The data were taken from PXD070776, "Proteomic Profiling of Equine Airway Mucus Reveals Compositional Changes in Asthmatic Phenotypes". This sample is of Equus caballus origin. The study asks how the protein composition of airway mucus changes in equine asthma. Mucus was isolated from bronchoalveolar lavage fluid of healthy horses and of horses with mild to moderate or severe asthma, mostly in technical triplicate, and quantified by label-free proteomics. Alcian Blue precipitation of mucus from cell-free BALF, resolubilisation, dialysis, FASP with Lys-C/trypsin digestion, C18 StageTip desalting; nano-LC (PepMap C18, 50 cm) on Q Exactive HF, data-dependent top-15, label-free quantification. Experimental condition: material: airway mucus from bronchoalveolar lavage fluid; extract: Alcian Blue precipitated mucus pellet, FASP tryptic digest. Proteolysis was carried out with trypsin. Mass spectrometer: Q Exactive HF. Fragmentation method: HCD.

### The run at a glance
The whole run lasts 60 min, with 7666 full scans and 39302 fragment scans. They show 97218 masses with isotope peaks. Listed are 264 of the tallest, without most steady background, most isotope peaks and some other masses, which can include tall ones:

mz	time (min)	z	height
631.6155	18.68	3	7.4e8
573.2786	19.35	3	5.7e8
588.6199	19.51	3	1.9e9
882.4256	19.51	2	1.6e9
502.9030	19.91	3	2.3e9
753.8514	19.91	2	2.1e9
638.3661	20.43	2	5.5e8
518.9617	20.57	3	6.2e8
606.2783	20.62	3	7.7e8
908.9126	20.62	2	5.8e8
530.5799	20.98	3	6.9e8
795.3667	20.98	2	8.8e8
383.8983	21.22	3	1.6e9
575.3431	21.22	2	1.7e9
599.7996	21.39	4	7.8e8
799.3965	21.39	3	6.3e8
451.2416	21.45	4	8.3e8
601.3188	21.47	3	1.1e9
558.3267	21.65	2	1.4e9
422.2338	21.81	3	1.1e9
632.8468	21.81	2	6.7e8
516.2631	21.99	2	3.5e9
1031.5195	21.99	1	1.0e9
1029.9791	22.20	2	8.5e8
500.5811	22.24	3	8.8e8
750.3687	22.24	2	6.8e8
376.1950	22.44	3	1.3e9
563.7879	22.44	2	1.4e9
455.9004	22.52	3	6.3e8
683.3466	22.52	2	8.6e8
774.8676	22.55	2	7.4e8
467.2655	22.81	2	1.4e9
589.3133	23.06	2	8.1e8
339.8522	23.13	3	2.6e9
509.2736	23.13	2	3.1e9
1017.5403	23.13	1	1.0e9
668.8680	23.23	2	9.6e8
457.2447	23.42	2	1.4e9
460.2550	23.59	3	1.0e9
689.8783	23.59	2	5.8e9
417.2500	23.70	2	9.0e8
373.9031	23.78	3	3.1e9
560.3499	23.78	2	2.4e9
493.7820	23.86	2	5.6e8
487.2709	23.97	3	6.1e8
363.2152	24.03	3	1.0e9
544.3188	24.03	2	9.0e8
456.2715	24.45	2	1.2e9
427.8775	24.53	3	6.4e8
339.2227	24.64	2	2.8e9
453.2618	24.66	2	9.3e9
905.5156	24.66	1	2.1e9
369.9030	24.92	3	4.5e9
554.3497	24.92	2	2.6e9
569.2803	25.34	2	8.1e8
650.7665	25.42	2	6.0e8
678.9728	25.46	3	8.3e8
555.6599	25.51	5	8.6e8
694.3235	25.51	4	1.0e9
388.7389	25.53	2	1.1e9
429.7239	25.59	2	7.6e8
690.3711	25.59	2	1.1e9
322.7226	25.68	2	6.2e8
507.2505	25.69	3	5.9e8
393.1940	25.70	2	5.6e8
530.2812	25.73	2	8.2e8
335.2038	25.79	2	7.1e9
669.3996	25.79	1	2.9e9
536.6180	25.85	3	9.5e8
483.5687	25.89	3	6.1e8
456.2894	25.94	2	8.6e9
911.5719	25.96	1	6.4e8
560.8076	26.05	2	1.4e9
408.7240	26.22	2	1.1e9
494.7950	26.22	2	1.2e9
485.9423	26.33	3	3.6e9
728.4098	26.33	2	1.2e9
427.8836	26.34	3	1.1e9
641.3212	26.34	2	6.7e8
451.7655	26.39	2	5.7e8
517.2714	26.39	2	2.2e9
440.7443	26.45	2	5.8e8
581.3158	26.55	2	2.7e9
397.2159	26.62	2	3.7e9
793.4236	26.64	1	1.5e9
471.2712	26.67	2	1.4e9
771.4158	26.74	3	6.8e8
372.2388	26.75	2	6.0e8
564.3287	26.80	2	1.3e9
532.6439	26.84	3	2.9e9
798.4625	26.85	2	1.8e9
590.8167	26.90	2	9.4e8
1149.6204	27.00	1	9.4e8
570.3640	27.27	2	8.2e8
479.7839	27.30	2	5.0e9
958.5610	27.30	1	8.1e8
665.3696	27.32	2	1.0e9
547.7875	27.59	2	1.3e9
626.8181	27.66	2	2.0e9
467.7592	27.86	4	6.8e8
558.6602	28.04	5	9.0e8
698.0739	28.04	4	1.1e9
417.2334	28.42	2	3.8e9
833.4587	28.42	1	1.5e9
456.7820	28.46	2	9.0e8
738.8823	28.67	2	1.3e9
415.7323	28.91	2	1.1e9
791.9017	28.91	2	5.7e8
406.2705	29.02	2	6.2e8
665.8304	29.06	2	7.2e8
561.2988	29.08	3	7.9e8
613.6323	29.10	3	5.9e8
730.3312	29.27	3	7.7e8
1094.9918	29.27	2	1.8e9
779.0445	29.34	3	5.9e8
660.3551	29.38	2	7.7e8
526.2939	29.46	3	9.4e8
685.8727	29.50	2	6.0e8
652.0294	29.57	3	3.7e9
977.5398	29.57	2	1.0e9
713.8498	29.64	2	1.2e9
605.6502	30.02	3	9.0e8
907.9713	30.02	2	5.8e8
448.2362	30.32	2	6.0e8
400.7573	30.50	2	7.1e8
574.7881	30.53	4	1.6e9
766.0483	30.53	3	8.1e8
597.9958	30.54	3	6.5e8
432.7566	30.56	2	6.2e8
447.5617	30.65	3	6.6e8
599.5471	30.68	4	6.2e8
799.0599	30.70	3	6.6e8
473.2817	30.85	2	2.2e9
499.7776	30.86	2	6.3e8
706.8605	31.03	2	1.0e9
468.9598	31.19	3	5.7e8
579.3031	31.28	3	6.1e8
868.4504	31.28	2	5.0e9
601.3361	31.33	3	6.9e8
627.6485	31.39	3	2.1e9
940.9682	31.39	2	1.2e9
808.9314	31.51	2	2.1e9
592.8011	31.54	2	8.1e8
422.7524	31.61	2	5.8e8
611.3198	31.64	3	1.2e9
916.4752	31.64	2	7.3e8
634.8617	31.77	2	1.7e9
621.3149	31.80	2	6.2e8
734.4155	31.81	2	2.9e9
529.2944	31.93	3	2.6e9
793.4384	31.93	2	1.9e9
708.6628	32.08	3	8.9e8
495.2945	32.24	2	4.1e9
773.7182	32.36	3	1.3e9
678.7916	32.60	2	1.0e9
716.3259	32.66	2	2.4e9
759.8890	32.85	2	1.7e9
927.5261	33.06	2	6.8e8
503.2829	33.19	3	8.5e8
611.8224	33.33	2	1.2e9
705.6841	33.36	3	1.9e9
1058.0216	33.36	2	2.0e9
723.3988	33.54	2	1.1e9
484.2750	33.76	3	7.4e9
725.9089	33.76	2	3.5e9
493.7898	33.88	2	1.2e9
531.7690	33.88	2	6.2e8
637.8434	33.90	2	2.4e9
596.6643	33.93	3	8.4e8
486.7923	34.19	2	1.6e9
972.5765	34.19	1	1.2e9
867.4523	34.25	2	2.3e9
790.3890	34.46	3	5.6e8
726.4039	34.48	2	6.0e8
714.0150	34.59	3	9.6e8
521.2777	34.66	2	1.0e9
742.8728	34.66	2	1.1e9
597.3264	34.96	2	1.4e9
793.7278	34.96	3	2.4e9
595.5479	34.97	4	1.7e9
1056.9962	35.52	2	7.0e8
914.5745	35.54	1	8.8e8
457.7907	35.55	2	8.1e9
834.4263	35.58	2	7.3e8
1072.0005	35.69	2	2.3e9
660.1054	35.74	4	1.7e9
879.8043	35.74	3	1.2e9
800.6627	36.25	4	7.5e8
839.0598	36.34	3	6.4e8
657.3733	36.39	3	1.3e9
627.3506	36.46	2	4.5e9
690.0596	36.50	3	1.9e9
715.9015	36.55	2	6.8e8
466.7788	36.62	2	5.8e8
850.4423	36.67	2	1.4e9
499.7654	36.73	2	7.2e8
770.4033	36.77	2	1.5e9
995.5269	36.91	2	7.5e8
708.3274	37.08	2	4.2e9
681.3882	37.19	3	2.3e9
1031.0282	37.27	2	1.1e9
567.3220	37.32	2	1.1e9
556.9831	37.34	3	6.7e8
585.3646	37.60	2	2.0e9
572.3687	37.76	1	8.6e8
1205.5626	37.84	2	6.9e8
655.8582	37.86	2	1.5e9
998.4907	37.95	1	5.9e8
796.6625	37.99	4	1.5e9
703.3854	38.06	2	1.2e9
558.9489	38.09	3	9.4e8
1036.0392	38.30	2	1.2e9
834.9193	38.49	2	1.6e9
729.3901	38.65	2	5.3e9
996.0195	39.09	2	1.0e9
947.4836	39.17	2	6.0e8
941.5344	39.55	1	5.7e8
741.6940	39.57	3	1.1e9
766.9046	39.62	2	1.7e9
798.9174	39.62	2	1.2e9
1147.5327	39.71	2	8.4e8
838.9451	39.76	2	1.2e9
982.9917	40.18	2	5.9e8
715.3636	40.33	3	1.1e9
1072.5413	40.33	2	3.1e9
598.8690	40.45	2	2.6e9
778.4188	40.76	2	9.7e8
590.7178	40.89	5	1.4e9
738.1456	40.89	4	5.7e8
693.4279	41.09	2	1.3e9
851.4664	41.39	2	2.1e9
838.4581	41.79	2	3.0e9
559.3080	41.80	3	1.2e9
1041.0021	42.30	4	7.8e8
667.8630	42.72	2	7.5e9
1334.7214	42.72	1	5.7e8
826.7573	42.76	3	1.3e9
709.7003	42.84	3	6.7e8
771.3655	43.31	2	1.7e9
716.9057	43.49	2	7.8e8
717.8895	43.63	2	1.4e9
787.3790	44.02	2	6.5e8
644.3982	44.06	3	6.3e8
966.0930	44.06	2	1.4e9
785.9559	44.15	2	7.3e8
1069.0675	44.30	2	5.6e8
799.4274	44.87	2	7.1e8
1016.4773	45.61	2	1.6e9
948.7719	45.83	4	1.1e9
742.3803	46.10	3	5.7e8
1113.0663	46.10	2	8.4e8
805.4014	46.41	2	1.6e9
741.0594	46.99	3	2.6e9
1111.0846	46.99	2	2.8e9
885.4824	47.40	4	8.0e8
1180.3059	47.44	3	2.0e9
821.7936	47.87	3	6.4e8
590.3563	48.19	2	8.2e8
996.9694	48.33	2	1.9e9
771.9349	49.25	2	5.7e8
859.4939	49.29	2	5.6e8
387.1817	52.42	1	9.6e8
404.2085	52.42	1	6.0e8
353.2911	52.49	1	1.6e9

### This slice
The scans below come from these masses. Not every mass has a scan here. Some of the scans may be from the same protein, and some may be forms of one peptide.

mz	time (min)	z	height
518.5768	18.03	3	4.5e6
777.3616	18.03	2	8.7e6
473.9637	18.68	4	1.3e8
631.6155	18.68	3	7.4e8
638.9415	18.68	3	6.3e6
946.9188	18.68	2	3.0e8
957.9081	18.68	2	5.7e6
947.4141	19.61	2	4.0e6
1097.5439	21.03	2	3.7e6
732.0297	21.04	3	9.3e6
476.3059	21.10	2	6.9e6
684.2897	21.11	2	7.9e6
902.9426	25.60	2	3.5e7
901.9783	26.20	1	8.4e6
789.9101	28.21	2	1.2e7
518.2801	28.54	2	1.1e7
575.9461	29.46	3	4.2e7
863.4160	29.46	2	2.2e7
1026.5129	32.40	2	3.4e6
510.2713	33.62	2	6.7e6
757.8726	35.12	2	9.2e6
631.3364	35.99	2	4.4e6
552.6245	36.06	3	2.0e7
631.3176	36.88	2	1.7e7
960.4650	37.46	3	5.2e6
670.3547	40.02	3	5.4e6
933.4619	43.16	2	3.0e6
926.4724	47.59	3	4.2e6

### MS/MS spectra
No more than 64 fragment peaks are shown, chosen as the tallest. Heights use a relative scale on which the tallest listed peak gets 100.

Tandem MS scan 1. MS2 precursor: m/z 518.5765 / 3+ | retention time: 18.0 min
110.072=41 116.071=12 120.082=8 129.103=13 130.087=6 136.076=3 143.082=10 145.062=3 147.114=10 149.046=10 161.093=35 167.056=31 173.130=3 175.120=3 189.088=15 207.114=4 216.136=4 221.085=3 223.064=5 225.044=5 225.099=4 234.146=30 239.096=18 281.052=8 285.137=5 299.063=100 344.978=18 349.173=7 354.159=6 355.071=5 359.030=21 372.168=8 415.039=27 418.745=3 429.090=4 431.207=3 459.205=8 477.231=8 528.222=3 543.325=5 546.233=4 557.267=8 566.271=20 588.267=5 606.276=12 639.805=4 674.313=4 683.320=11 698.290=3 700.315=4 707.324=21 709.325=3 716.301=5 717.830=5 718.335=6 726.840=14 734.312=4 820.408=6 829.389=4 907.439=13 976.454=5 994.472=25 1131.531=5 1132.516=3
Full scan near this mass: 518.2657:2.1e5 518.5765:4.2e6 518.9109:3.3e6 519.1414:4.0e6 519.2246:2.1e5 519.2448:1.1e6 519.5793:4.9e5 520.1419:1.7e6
Fragment matches:
110.072: immonium H
161.093: a2
234.146: y2
994.472: y9
707.324: y6
566.271: y10++
189.088: b2
726.840: y13++
129.103: y1-H2O
907.439: y8
606.276: y5
683.320: y12++
147.114: y1
477.231: y4
120.082: immonium F
557.267: y10-H2O++
372.168: SFH internal
349.173: y3
354.159: SFH-H2O internal
820.408: y7
130.087: y1-NH3
718.335: y13-H2O++ M+1
717.830: y13-H2O++
285.137: FH internal
716.301: b7-H2O
588.267: y5-H2O
976.454: y9-H2O
1131.531: y10
216.136: y2-H2O
225.099: HS internal
639.805: y11++
829.389: b8-H2O
734.312: b7
674.313: y12-H2O++
Assignment: TSSFHSSLTEQDSK [almost certain, 99%]
Source protein: Ig-like domain-containing protein (A0A3Q2LJM7)

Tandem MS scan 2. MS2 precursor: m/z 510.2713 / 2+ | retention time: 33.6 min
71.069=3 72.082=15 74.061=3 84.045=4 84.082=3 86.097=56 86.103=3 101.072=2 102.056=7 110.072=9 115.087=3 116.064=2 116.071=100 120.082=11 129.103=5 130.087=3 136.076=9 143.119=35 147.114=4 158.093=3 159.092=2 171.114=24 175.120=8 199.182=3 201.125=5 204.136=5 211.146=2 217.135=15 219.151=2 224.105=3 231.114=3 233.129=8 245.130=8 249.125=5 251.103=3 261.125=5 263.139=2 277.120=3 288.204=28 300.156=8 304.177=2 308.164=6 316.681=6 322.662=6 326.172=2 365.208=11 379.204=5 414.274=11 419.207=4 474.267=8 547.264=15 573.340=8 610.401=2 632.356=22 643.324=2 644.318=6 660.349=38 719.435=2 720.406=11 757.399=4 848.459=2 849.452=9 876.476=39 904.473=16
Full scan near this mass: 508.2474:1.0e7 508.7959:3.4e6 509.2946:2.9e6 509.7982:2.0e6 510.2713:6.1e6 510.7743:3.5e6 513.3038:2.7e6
Fragment matches:
116.071: y1
86.097: immonium L/I
876.476: a7
660.349: b5
632.356: a5
904.473: b7
547.264: b4
120.082: immonium F
245.130: y2-H2O
379.204: b6++
419.207: b3
84.045: immonium Q-NH3
757.399: b6
101.072: immonium Q
263.139: y2
643.324: b5-NH3
304.177: b2
Assignment: FRDQLPFP [almost certain, 99%]
Source protein: Uncharacterized protein (A0A9L0TAT0)

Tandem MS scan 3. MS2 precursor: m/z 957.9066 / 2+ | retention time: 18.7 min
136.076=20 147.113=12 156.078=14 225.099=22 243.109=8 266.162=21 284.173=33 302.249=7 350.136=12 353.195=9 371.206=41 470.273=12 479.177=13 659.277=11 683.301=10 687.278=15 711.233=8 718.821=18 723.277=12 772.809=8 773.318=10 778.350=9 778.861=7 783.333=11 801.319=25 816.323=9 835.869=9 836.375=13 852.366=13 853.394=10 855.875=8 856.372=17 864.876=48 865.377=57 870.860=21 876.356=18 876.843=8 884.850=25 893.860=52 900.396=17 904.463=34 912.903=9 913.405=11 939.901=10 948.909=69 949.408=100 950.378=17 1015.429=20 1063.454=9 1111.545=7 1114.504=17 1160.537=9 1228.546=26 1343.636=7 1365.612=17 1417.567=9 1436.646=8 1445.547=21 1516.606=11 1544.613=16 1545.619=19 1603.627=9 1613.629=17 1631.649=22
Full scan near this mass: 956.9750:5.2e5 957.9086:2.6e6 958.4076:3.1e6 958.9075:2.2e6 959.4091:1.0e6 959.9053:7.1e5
Fragment matches:
949.408: prec-NH3++
948.909: prec-H2O++
865.377: y14++ M+1
864.876: y14++
371.206: y3
284.173: y2
1228.546: y10
884.850: b15++
801.319: b7
1631.649: b14
225.099: SH internal
1445.547: b12
266.162: y2-H2O
1015.429: y8
136.076: immonium Y
1545.619: b13 M+1
718.821: y12++
876.356: b15-NH3++
1365.612: y11
856.372: y14-NH3++
1114.504: y9
1613.629: b14-H2O
900.396: b8
1544.613: b13
687.278: b6
479.177: b4
852.366: y7
723.277: b12++
147.113: y1
470.273: y4
350.136: b3
659.277: a6
783.333: y13++
773.318: b13++ M+1
683.301: y11++
816.323: b14++
353.195: y3-H2O
1063.454: b9
1436.646: y12
772.809: b13++
855.875: y14-H2O++
Assignment: ADYEAHNVYAC[Carbamidomethyl]EVSHK + a sodium ion in place of a proton (+21.982 Da) (site open) [highly likely, 90%]
Source protein: Ig-like domain-containing protein (A0A3Q2LJM7)

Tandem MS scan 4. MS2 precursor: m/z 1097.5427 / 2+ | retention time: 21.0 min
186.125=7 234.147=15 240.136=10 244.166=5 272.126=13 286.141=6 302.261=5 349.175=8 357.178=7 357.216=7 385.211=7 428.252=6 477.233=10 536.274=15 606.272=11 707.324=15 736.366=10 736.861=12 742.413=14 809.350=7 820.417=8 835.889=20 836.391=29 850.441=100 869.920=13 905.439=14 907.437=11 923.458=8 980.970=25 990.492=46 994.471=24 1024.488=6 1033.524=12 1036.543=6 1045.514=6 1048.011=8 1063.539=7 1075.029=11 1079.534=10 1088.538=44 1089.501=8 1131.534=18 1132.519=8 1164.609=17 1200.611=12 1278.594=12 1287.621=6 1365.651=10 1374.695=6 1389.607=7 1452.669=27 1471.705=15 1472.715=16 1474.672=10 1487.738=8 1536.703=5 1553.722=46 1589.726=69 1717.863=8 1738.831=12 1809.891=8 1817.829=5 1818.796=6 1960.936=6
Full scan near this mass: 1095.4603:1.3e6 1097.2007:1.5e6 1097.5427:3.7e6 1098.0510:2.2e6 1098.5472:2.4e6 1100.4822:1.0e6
Relative to scan 1, this peptide measures about 640.36 Da heavier. Recurring here: scan 1's y3, y4, y5, y6, y7, y8, y9 and y10.
Fragment matches:
1553.722: y14
990.492: y18++
1088.538: prec-H2O++
1452.669: y13
980.970: b18++
994.471: y9
1131.534: y10
234.147: y2
707.324: y6
742.413: b7
905.439: y16++
869.920: y15++
272.126: b3
1738.831: y15
1278.594: y11
1200.611: b11
606.272: y5
907.437: y8
477.233: y4
1365.651: y12
349.175: y3
923.458: b17++
1048.011: y19++
1717.863: b16
1487.738: b14
820.417: y7
1809.891: y16
357.178: DGLA internal
385.211: b4
1063.539: b10
357.216: a4
1960.936: b18
1024.488: b19++
286.141: DGL internal
1536.703: y14-NH3
Assignment: VDGLAK[Carbamidomethyl]TSSFHSSLTEQDSK [highly likely, 90%]
Source protein: Ig-like domain-containing protein (A0A3Q2LJM7)

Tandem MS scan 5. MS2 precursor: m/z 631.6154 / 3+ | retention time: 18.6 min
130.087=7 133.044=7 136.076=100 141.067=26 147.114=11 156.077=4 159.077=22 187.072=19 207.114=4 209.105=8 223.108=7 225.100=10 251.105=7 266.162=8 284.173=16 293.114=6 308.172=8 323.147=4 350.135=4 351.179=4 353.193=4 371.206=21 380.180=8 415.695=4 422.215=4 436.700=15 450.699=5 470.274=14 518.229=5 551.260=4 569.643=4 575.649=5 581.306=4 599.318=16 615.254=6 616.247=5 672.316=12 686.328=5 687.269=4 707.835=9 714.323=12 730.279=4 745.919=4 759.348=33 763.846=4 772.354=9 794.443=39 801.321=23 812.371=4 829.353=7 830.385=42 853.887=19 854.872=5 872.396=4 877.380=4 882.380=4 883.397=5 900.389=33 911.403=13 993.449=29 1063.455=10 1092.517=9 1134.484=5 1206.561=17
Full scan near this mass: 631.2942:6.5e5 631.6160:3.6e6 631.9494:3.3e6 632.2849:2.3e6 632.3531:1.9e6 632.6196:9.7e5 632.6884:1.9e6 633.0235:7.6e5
Relative to scan 3, the neutral mass is about 21.97 Da lighter. Recurring here: scan 3's b3, b7, b8, b9, y1, y2, y3 and y4. Shifted by that mass, divided by the ion's charge: scan 3's y7 to 830.385, y8 to 993.449, y9 to 1092.517, y10 to 1206.561, y11++ to 672.316.
Fragment matches:
136.076: immonium Y
830.385: y7
900.389: b8
759.348: y6
993.449: y8
801.321: b7
159.077: a2
371.206: y3
187.072: b2
853.887: y14++
1206.561: y10
599.318: y5
284.173: y2
470.274: y4
911.403: y15++
672.316: y11++
147.114: y1
225.100: SH internal
1063.455: b9
772.354: y13++
1092.517: y9
707.835: y12++
209.105: AH internal
266.162: y2-H2O
380.180: y6++
133.044: immonium C(cam)
130.087: y1-NH3
293.114: YE internal
1134.484: b10
450.699: b8++
872.396: a8
323.147: AHN internal
812.371: y7-H2O
581.306: y5-H2O
882.380: b8-H2O
350.135: b3
763.846: y13-NH3++
422.215: AHNV internal
353.193: y3-H2O
351.179: HNV internal
415.695: y7++
Assignment: ADYEAHNVYAC[Carbamidomethyl]EVSHK [almost certain, 99%]
Source protein: Ig-like domain-containing protein (A0A3Q2LJM7)

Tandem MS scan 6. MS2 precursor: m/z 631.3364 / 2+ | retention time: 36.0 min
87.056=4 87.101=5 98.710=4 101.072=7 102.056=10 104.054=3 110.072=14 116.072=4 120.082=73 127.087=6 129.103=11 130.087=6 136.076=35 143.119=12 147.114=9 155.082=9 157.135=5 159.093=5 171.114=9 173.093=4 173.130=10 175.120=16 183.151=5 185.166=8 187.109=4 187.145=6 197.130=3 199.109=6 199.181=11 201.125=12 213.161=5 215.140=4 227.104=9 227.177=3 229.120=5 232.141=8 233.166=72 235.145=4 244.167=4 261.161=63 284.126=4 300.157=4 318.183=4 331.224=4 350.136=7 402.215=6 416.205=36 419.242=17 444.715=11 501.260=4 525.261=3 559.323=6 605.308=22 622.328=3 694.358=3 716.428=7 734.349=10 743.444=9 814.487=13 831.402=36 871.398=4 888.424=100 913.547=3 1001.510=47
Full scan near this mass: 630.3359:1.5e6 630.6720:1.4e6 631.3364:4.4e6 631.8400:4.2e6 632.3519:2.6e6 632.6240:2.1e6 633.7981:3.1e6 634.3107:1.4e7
Fragment matches:
888.424: y8
120.082: immonium F
233.166: a2
261.161: b2
1001.510: y9
416.205: y7++
831.402: y7
605.308: y5
419.242: y3
175.120: y1
143.119: IG-CO internal
444.715: y8++
199.181: LI-CO internal
734.349: y6
102.056: immonium E
155.082: GP internal
171.114: IG internal
227.104: PE internal
127.087: GP-CO internal
199.109: PE-CO internal
402.215: y3-NH3
501.260: y9++
284.126: GPE internal
871.398: y8-NH3
622.328: prec-H2O++
227.177: LI internal
Assignment: FLIGPEGEPFR [almost certain, 99%]
Source protein: Glutathione peroxidase (GPX2, A0A5F5Q1R1)

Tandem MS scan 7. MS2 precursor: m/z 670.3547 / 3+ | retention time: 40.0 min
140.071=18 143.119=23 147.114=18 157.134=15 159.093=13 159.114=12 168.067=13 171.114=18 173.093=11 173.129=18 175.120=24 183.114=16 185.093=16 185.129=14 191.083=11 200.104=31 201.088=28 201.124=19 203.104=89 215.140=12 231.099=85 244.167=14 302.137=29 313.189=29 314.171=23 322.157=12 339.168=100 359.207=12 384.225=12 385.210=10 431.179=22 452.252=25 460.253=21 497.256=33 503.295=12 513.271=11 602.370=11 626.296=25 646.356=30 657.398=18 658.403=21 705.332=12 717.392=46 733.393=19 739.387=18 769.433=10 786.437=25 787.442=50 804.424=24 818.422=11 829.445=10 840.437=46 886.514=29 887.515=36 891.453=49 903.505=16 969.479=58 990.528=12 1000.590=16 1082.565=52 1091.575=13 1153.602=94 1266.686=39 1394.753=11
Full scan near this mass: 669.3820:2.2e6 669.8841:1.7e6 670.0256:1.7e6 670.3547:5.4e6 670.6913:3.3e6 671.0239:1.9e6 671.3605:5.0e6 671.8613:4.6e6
Fragment matches:
1153.602: y10
203.104: a2
231.099: b2
969.479: y8
1082.565: y9
840.437: y7
1266.686: y11
497.256: y4
313.189: IAQ internal
302.137: b3
175.120: y1
314.171: AEI internal
431.179: b4
733.393: y13++
739.387: y6
384.225: AQIA internal
1394.753: y12
385.210: AEIA internal
Assignment: TEAEIAQIALETLEGHQR [almost certain, 99%]
Source protein: Flotillin (FLOT1, F6Z0M9)

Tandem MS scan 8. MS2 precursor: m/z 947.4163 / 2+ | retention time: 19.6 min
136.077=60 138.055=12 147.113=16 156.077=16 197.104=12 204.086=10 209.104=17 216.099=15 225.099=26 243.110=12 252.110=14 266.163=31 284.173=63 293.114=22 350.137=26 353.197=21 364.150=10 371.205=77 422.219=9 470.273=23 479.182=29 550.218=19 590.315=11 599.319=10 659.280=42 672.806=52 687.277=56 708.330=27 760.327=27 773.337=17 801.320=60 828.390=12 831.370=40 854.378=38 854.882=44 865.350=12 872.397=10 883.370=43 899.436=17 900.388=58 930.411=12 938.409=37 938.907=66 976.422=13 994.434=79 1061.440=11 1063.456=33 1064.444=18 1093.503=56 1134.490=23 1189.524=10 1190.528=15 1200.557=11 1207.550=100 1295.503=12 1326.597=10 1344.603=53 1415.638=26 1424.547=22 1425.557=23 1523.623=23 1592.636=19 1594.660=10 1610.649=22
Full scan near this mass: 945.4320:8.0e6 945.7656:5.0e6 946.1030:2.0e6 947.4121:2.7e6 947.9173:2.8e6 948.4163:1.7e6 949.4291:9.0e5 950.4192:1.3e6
Fragment matches: -
Assignment: not identified

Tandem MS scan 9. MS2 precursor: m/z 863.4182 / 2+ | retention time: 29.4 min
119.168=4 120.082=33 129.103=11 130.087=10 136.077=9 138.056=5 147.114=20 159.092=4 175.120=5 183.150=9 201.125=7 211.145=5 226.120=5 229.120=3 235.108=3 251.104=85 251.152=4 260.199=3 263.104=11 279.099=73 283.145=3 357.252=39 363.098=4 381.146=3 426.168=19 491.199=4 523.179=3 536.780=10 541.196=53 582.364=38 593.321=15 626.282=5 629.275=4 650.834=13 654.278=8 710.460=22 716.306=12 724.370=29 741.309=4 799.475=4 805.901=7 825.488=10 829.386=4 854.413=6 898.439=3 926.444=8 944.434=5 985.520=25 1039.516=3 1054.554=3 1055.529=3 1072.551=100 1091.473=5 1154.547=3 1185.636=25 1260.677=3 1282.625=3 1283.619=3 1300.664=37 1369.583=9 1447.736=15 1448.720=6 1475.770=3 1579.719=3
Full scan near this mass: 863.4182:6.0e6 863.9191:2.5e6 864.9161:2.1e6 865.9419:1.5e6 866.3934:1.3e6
Fragment matches:
1072.551: y9
251.104: a2
279.099: b2
541.196: b4
357.252: y3
582.364: y5
1300.664: y11
120.082: immonium F
724.370: y12++
1185.636: y10
985.520: y8
710.460: y6
147.114: y1
426.168: b3
593.321: y10++
1447.736: y12
650.834: y11++
263.104: FD internal
129.103: y1-H2O
825.488: y7
536.780: y9++
130.087: y1-NH3
136.077: immonium Y
1369.583: b11
183.150: PI-CO internal
654.278: b5
201.125: IS internal
805.901: y13++
854.413: prec-H2O++
226.120: PQ internal
211.145: PI internal
626.282: a5
363.098: SC[Carbamidomethyl]D internal
741.309: b6
260.199: y2
1055.529: y9-NH3
235.108: FD-CO internal
1579.719: b13
229.120: DI internal
Assignment: DYFDISC[Carbamidomethyl]DKPQPIK [almost certain, 99%]
Source protein: Uncharacterized protein (A0A9L0TAT0)

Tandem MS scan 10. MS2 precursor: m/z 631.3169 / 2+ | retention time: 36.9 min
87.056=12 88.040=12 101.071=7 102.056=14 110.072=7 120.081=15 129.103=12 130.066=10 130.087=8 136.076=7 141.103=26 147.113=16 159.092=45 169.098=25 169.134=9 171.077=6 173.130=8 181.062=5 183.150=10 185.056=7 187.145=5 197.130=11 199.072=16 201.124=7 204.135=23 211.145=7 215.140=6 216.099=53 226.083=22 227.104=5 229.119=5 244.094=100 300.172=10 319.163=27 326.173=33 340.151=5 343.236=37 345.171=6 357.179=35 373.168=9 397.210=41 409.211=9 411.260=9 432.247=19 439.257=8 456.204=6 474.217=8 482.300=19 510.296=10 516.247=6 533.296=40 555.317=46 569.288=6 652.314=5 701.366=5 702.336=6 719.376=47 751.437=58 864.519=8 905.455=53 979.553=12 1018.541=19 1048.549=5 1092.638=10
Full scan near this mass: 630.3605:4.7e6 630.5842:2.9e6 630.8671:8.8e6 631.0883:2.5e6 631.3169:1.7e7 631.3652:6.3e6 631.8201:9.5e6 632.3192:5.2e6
Fragment matches:
244.094: b2
905.455: y7
216.099: a2
719.376: y6
159.092: immonium W
533.296: y5
357.179: b3
319.163: y3
204.135: y2
226.083: b2-H2O
432.247: y4
1018.541: y8
147.113: y1
102.056: immonium E
88.040: immonium D
87.056: a1
129.103: y1-H2O
197.130: TI-H2O internal
300.172: IW internal
373.168: WW internal
474.217: WWT internal
130.087: y1-NH3
201.124: ID-CO internal
215.140: TI internal
456.204: WWT-H2O internal
345.171: WW-CO internal
516.247: WTID internal
701.366: y6-H2O
340.151: b3-NH3
187.145: TI-CO internal
229.119: ID internal
Assignment: NEIWWTIDGK [almost certain, 99%]
Source protein: Interleukin-1 receptor accessory protein (IL1RAP, F7AWQ9)
Further peaks fit a co-eluting peptide: APLDIPVPDPVK/2 at m/z 630.87, with b2 169.098, y3 343.236, b4 397.210, b5 510.296, y5 555.317, y7 751.437, y8 864.519, y9 979.553, y10 1092.638

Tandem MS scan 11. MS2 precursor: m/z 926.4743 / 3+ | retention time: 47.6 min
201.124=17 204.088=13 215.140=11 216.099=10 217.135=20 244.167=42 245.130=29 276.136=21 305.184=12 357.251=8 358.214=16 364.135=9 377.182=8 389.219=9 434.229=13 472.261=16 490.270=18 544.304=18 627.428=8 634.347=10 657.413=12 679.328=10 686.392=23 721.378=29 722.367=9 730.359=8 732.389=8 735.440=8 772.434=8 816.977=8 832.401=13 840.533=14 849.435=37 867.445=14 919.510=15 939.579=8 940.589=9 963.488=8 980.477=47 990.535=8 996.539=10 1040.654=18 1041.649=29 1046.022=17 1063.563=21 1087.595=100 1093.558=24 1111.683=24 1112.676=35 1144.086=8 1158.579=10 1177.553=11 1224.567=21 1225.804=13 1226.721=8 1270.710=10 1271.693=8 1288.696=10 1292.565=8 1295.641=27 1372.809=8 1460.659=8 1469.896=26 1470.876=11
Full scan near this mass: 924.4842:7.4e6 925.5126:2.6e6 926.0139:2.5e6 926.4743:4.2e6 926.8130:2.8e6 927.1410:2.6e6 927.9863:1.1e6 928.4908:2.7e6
Fragment matches:
980.477: y9
849.435: y8
721.378: y7
1295.641: y12
1093.558: y10
686.392: b7
276.136: b3
490.270: b5
1046.022: y21++
201.124: y2-NH3
472.261: b5-H2O
434.229: y4
305.184: y3
634.347: y6
389.219: b4
1144.086: y23++
Assignment: AGFITPVPGGVGPMTVAMLMQSTVESAK via the M+1 peak [highly likely, 90%]
Source protein: C-1-tetrahydrofolate synthase, cytoplasmic (MTHFD1, A0A9L0SVF2)

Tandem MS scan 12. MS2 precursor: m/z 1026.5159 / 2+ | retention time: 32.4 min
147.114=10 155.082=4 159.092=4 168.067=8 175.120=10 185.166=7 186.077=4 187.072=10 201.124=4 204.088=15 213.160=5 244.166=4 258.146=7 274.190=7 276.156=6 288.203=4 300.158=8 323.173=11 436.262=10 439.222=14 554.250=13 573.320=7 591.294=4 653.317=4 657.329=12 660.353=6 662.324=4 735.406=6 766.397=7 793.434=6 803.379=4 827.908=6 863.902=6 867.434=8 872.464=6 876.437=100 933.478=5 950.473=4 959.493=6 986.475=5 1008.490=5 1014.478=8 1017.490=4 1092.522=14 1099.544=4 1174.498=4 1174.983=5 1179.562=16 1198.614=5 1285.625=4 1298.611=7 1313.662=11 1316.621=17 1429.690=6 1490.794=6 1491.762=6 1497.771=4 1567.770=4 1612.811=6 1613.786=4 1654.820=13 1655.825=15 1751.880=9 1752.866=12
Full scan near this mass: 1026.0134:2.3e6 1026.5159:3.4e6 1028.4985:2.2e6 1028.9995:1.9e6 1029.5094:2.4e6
Fragment matches:
876.437: y15++
1316.621: y11
1179.562: y10
1655.825: y14 M+1
1092.522: y9
439.222: y3
554.250: y4
1654.820: y14
323.173: PPQ internal
187.072: b2
147.114: y1
1751.880: y15
867.434: y15-H2O++
300.158: b3
185.166: LV-CO internal
766.397: y6
1298.611: y11-H2O
573.320: PPQIH internal
258.146: y2-H2O
872.464: b8
1612.811: b15
735.406: b7
660.353: PPQIHS internal
827.908: y14++
1429.690: y12
959.493: b9
276.156: y2
213.160: LV internal
653.317: y5
1497.771: b14
1017.490: prec-NH3++
1285.625: b12
Assignment: DALPPQIHSPNDLVDYEK via the M+1 peak [almost certain, 99%]
Source protein: Interleukin-1 receptor accessory protein (IL1RAP, F7AWQ9)

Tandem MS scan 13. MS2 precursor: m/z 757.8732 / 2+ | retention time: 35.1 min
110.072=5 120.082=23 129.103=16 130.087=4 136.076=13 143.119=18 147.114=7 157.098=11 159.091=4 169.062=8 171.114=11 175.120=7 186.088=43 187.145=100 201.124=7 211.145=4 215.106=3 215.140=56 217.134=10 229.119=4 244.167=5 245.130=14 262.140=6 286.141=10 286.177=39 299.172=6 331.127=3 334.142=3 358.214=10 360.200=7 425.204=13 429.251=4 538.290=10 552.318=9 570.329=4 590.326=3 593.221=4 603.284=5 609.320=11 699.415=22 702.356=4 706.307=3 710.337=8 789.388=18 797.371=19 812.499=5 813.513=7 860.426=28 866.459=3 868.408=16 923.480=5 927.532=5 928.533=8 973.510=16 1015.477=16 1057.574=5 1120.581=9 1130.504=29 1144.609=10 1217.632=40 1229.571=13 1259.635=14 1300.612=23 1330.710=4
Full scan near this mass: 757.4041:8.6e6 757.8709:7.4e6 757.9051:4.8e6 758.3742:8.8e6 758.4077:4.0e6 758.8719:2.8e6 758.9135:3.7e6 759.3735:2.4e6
Fragment matches:
187.145: a2
215.140: b2
286.177: b3
1130.504: y10
120.082: immonium F
1300.612: y12
797.371: y7
143.119: AV-CO internal
868.408: y8
1015.477: y9
129.103: y1-H2O
425.204: y3
136.076: immonium Y
1229.571: y11
171.114: AV internal
286.141: AVD internal
538.290: y4
710.337: y6
147.114: y1
201.124: DI-CO internal
262.140: y2
229.119: DI internal
130.087: y1-NH3
334.142: DFA internal
331.127: ASGD internal
Assignment: TIAVDFASGDIYDK [almost certain, 99%]
Source protein: Very-long-chain 3-oxoacyl-CoA reductase (HSD17B12, A0A5F5PMD5)

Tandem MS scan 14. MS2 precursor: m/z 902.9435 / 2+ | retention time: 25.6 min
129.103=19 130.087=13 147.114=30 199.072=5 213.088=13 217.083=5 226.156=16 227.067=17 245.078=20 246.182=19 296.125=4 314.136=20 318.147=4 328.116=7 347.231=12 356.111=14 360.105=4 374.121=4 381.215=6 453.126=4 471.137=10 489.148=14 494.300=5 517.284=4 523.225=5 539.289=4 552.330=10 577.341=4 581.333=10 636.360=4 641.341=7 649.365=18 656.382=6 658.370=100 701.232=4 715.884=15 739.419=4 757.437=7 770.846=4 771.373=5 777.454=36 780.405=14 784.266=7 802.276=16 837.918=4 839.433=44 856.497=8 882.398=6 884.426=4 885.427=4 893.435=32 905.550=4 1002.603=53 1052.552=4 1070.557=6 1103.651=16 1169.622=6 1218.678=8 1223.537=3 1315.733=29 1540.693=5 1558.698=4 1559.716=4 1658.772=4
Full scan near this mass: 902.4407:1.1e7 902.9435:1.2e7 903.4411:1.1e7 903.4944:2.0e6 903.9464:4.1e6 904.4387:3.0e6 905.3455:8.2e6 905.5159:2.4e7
Fragment matches:
658.370: y12++
1002.603: y9
777.454: y7
893.435: prec-H2O++
147.114: y1
1315.733: y12
245.078: b2
314.136: PDT internal
246.182: y2
129.103: y1-H2O
649.365: y12-H2O++
227.067: b2-H2O
226.156: PK internal
802.276: b7
1103.651: y10
715.884: y13++
780.405: y14++
489.148: b4
356.111: b3-H2O
213.088: DP internal
130.087: y1-NH3
347.231: y3
581.333: y5
471.137: b4-H2O
552.330: y10++
1218.678: y11
328.116: DPD internal
784.266: b7-H2O
656.382: PKPVSF internal
217.083: a2
494.300: y4
1540.693: b14-H2O
770.846: b14-H2O++
701.232: b6
539.289: PDTPK internal
905.550: y8
374.121: b3
296.125: PDT-H2O internal
837.918: y15++
360.105: DED internal
1558.698: b14
Assignment: EDEDPDTPKPVSFTVK via the M+1 peak [almost certain, 99%]
Source protein: Uncharacterized protein (A0A9L0TAT0)

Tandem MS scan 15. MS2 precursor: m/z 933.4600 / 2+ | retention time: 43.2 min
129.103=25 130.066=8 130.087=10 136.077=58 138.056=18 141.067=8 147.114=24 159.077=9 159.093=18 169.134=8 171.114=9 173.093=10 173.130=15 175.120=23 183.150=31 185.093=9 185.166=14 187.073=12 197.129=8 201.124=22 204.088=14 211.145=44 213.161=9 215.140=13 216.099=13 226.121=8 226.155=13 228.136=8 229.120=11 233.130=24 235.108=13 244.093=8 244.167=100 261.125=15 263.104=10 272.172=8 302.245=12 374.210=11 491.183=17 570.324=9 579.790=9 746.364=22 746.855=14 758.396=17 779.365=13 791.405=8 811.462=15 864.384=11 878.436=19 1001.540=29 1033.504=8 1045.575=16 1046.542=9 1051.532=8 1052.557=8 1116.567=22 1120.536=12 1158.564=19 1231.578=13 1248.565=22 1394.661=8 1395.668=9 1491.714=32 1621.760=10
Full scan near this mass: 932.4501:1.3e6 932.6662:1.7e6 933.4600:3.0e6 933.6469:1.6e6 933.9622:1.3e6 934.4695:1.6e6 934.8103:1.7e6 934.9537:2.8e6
Fragment matches:
244.167: y2
136.077: immonium Y
211.145: b2
1491.714: y13
183.150: a2
1001.540: y9
129.103: y1-H2O
147.114: y1
233.130: PY-CO internal
201.124: LS internal
746.364: y13++
1116.567: y10
491.183: PYDD internal
173.130: LS-CO internal
261.125: PY internal
226.155: y2-H2O
374.210: b3
864.384: b7
1621.760: b14
130.087: y1-NH3
1395.668: y12 M+1
1394.661: y12
791.405: y7
Assignment: LPYPYDDPLSLMTDPK via the M+1 peak [almost certain, 99%]
Source protein: Glutathione peroxidase (GPX2, A0A5F5Q1R1)

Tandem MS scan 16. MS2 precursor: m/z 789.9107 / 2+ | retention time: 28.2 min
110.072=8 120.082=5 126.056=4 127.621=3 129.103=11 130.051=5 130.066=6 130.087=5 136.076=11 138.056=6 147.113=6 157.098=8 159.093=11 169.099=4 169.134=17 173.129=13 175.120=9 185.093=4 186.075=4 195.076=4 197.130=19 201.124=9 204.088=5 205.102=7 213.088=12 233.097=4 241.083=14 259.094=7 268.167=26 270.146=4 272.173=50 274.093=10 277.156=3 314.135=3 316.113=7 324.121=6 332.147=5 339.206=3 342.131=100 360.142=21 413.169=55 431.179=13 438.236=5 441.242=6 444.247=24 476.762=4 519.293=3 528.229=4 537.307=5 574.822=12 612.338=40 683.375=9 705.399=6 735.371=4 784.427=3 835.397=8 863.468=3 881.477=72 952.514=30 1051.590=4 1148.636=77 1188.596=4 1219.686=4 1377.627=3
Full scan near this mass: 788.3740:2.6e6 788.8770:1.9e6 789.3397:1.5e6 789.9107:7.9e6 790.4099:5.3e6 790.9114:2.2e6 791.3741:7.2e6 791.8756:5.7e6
Fragment matches:
342.131: b3-H2O
1148.636: y12
881.477: y9
413.169: b4-H2O
612.338: y6
952.514: y10
268.167: APV internal
444.247: y4
360.142: b3
197.130: PV internal
169.134: PV-CO internal
241.083: b2-H2O
431.179: b4
574.822: y12++
129.103: y1-H2O
683.375: y7
259.094: b2
147.113: y1
441.242: y9++
130.051: b1
537.307: PVAPTA internal
438.236: PTAPA internal
332.147: a3
130.087: y1-NH3
1051.590: y11
270.146: TAP internal
528.229: b5
169.099: AP internal
476.762: y10++
339.206: APVA internal
784.427: y8
863.468: y9-H2O
Assignment: [Acetyl]-SETAPVAPTAPAPAEK [almost certain, 99%]
Source protein: H1.3 linker histone, cluster member (H1-2, F6S2F8)

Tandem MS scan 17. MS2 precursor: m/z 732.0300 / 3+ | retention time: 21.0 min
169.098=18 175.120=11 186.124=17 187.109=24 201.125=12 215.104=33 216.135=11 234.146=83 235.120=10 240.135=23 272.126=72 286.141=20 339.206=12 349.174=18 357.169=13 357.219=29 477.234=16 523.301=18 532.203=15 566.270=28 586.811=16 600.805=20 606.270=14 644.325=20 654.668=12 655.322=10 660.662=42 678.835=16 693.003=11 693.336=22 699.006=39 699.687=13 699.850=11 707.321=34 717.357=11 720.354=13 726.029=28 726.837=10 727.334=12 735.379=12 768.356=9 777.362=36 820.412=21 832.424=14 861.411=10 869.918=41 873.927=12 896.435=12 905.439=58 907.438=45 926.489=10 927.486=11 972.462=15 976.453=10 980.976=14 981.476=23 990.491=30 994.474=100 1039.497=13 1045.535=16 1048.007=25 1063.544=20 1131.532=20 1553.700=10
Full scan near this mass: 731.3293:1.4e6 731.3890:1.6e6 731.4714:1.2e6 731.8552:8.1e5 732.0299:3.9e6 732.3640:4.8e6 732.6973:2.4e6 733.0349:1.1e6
Same neutral mass as scan 4, at another charge and at about the same time. Recurring here: scan 4's y7, y8, y9, y10, y15++, y16++, y18++ and y19++.
Fragment matches:
994.474: y9
234.146: y2
272.126: b3
905.439: y16++
907.438: y8
660.662: y18+++
869.918: y15++
699.006: y19+++
777.362: y14++
707.321: y6
215.104: b2
990.491: y18++
566.270: y10++
726.029: prec-H2O+++
1048.007: y19++
187.109: a2
981.476: b18++ M+1
820.412: y7
644.325: b12++
1063.544: b10
286.141: DGL internal
600.805: b11++
1131.532: y10
349.174: y3
1045.535: b10-H2O
678.835: b13-H2O++
477.234: y4
972.462: b18-NH3++
606.270: y5
980.976: b18++
1039.497: y19-NH3++
896.435: y16-H2O++
735.379: b14-H2O++
201.125: SL internal
727.334: y13++ M+1
216.135: y2-H2O
861.411: y15-NH3++
726.837: y13++
768.356: y14-H2O++
Assignment: VDGLAK[Carbamidomethyl]TSSFHSSLTEQDSK [highly likely, 90%]
Source protein: Ig-like domain-containing protein (A0A3Q2LJM7)

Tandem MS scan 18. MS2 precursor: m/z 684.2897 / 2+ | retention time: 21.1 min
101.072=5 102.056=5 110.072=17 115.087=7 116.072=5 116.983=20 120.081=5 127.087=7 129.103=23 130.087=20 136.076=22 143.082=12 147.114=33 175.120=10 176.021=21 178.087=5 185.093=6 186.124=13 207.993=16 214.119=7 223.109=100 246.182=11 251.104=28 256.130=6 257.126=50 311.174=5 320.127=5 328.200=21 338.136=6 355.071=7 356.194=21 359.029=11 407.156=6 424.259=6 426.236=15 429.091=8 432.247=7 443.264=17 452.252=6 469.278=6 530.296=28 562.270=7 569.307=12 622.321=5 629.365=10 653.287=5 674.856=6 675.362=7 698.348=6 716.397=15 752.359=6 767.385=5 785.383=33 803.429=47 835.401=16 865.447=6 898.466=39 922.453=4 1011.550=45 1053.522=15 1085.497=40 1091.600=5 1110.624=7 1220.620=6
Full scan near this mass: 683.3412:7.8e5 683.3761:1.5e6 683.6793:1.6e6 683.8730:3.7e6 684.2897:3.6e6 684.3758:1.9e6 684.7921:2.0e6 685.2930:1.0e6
Fragment matches: -
Assignment: unknown

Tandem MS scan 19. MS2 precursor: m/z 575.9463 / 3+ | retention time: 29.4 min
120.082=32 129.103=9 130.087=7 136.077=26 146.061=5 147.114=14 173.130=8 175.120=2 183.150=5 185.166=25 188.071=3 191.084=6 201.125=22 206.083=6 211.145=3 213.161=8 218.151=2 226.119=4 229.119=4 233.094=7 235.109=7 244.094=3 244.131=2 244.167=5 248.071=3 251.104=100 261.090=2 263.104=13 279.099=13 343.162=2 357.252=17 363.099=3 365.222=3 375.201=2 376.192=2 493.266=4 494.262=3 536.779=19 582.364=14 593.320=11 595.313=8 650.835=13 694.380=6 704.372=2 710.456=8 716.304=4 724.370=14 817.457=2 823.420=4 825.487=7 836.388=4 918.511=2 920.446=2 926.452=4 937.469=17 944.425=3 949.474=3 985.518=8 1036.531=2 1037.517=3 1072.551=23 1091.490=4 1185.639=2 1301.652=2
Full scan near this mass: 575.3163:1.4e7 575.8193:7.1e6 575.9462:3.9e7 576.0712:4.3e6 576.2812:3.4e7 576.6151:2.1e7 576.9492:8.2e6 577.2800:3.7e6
The same neutral mass as scan 9, in a different charge state and at about the same time. The peaks in common include scan 9's y7, y8, y9, y9++, y10, y10++, y11++ and y12++.
Fragment matches:
251.104: a2
120.082: immonium F
136.077: immonium Y
1072.551: y9
201.125: IS internal
536.779: y9++
357.252: y3
147.114: y1
724.370: y12++
582.364: y5
650.835: y11++
263.104: FD internal
279.099: b2
593.320: y10++
129.103: y1-H2O
985.518: y8
710.456: y6
173.130: IS-CO internal
235.109: FD-CO internal
130.087: y1-NH3
825.487: y7
183.150: PI-CO internal
493.266: y8++
229.119: DI internal
226.119: PQ internal
363.099: SC[Carbamidomethyl]D internal
211.145: PI internal
248.071: SC[Carbamidomethyl] internal
1185.639: y10
261.090: b2-H2O
244.131: DK internal
Assignment: DYFDISC[Carbamidomethyl]DKPQPIK [almost certain, 99%]
Source protein: Uncharacterized protein (A0A9L0TAT0)

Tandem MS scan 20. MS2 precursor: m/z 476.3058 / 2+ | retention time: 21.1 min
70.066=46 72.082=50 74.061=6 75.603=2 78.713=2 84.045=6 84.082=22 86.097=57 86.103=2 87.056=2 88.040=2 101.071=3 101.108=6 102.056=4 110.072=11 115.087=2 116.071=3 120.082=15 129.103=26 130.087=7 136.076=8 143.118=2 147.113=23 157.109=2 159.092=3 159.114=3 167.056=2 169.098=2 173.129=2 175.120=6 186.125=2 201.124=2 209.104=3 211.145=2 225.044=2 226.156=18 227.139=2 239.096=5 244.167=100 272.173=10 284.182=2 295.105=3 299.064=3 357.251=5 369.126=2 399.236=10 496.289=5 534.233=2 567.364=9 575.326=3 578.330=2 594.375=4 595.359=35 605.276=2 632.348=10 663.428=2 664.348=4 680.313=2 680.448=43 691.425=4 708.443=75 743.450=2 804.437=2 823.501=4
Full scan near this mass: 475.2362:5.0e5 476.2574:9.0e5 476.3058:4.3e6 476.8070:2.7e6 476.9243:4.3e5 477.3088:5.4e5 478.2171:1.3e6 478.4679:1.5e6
Fragment matches: -
Assignment: unassigned

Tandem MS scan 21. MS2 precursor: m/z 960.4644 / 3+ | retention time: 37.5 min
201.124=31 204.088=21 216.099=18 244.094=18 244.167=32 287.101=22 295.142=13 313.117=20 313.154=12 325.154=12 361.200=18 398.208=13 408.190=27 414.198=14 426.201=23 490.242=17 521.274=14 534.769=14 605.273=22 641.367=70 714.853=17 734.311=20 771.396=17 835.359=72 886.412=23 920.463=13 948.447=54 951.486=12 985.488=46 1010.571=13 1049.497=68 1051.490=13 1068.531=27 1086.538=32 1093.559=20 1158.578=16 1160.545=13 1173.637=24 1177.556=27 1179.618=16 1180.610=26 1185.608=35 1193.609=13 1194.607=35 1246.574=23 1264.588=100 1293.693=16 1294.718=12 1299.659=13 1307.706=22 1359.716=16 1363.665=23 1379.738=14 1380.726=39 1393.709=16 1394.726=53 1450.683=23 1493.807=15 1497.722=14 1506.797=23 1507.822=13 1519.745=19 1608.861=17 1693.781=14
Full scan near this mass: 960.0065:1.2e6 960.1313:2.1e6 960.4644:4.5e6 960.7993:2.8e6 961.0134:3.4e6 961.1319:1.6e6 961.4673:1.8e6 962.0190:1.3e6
Fragment matches:
1264.588: y10
835.359: y6
1049.497: y8
948.447: y7
985.488: b9
1185.608: b11
1086.538: b10
201.124: VT internal
1177.556: y9
1068.531: b10-H2O
886.412: b8
1246.574: y10-H2O
1450.683: y12
1363.665: y11
605.273: y4
734.311: y5
361.200: y2
244.094: NE internal
216.099: SQ internal
714.853: b13++
771.396: b7
490.242: y3
1693.781: y14
1497.722: b14-H2O
534.769: b10-H2O++
1299.659: b12
1160.545: y9-NH3
Assignment: KPDDTTLDVTVNESVSQTLTEDEWR via the M+1 peak [almost certain, 99%]
Source protein: Interleukin-1 receptor accessory protein (IL1RAP, F7AWQ9)

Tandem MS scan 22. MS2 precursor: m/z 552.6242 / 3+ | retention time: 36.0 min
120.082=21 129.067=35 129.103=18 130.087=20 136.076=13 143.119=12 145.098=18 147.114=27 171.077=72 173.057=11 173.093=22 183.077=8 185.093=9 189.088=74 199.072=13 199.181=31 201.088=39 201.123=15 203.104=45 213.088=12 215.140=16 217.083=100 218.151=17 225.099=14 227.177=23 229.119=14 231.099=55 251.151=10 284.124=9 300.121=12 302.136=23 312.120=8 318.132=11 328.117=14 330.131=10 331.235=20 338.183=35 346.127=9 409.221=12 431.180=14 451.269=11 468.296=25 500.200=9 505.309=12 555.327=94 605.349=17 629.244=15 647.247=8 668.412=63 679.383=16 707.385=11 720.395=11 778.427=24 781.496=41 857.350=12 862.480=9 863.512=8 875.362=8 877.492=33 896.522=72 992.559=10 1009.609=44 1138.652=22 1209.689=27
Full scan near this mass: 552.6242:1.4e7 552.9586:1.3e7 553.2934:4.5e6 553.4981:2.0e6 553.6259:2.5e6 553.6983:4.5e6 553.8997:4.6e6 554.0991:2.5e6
Fragment matches:
217.083: b2
555.327: y5
189.088: a2
896.522: y8
668.412: y6
231.099: TE internal
203.104: TE-CO internal
1009.609: y9
781.496: y7
201.088: EA internal
338.183: ISH internal
199.181: LI-CO internal
1209.689: y11
147.114: y1
468.296: y4
227.177: LI internal
302.136: TEA internal
173.093: EA-CO internal
1138.652: y10
331.235: y3
130.087: y1-NH3
129.103: y1-H2O
218.151: y2
605.349: y11++
629.244: b6-H2O
201.123: y2-NH3
328.117: DTE-H2O internal
225.099: SH internal
431.180: TEAE internal
229.119: LD internal
199.072: b2-H2O
300.121: b3-H2O
409.221: SHLA internal
505.309: y9++
213.088: TE-H2O internal
857.350: b8-H2O
318.132: b3
451.269: y4-NH3
720.395: y13++
251.151: HL internal
330.131: EAE internal
284.124: TEA-H2O internal
500.200: b5-H2O
346.127: DTE internal
312.120: EAE-H2O internal
875.362: b8
183.077: EA-H2O internal
Assignment: TDTEAELDLISHLAK [almost certain, 99%]
Source protein: C-1-tetrahydrofolate synthase, cytoplasmic (MTHFD1, A0A9L0SVF2)

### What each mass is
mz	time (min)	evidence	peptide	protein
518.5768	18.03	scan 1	TSSFHSSLTEQDSK	Ig-like domain-containing protein (A0A3Q2LJM7)
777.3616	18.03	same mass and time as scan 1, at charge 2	TSSFHSSLTEQDSK	Ig-like domain-containing protein (A0A3Q2LJM7)
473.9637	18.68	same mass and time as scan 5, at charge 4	ADYEAHNVYAC[Carbamidomethyl]EVSHK	Ig-like domain-containing protein (A0A3Q2LJM7)
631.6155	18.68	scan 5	ADYEAHNVYAC[Carbamidomethyl]EVSHK	Ig-like domain-containing protein (A0A3Q2LJM7)
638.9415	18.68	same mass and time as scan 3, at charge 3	ADYEAHNVYAC[Carbamidomethyl]EVSHK plus a sodium ion in place of a proton (+21.982 Da), site not determined	Ig-like domain-containing protein (A0A3Q2LJM7)
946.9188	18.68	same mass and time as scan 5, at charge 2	ADYEAHNVYAC[Carbamidomethyl]EVSHK	Ig-like domain-containing protein (A0A3Q2LJM7)
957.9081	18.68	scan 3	ADYEAHNVYAC[Carbamidomethyl]EVSHK and a sodium ion in place of a proton (+21.982 Da), position not fixed by the fragments	Ig-like domain-containing protein (A0A3Q2LJM7)
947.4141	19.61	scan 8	unlabelled	-
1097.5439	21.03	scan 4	VDGLAK[Carbamidomethyl]TSSFHSSLTEQDSK	Ig-like domain-containing protein (A0A3Q2LJM7)
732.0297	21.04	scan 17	VDGLAK[Carbamidomethyl]TSSFHSSLTEQDSK	Ig-like domain-containing protein (A0A3Q2LJM7)
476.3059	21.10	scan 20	unlabelled	-
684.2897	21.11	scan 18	unlabelled	-
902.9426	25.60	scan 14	EDEDPDTPKPVSFTVK via the M+1 peak	Uncharacterized protein (A0A9L0TAT0)
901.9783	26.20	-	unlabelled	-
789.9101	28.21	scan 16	[Acetyl]-SETAPVAPTAPAPAEK	H1-2
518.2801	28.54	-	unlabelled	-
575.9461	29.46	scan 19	DYFDISC[Carbamidomethyl]DKPQPIK	Uncharacterized protein (A0A9L0TAT0)
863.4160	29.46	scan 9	DYFDISC[Carbamidomethyl]DKPQPIK	Uncharacterized protein (A0A9L0TAT0)
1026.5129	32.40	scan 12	DALPPQIHSPNDLVDYEK via the M+1 peak	IL1RAP
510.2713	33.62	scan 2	FRDQLPFP	Uncharacterized protein (A0A9L0TAT0)
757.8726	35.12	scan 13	TIAVDFASGDIYDK	HSD17B12
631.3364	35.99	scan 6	FLIGPEGEPFR	GPX2
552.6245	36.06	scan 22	TDTEAELDLISHLAK	MTHFD1
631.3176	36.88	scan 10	NEIWWTIDGK	IL1RAP
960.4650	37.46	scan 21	KPDDTTLDVTVNESVSQTLTEDEWR via the M+1 peak	IL1RAP
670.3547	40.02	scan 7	TEAEIAQIALETLEGHQR	FLOT1
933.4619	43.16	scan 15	LPYPYDDPLSLMTDPK via the M+1 peak	GPX2
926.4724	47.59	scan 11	AGFITPVPGGVGPMTVAMLMQSTVESAK via the M+1 peak	MTHFD1

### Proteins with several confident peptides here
- Scans 1, 3, 4, 5 and 17: 3 peptides of Ig-like domain-containing protein (A0A3Q2LJM7). These scans cover residues 80-99 and 114-129 of its 144 residues.
- Scans 2, 9, 14 and 19: 3 peptides of Uncharacterized protein (A0A9L0TAT0). These scans cover residues 119-134, 171-184 and 203-210 of its 210 residues.
- Scans 6 and 15: 2 peptides of Glutathione peroxidase (GPX2, A0A5F5Q1R1). These scans cover residues 130-145 and 164-174 of its 197 residues.
- Scans 10, 12 and 21: 3 peptides of Interleukin-1 receptor accessory protein (IL1RAP, F7AWQ9). These scans cover residues 256-273 and 295-329 of its 704 residues.
- Scans 11 and 22: 2 peptides of C-1-tetrahydrofolate synthase, cytoplasmic (MTHFD1, A0A9L0SVF2). These scans cover residues 265-292 and 761-775 of its 941 residues.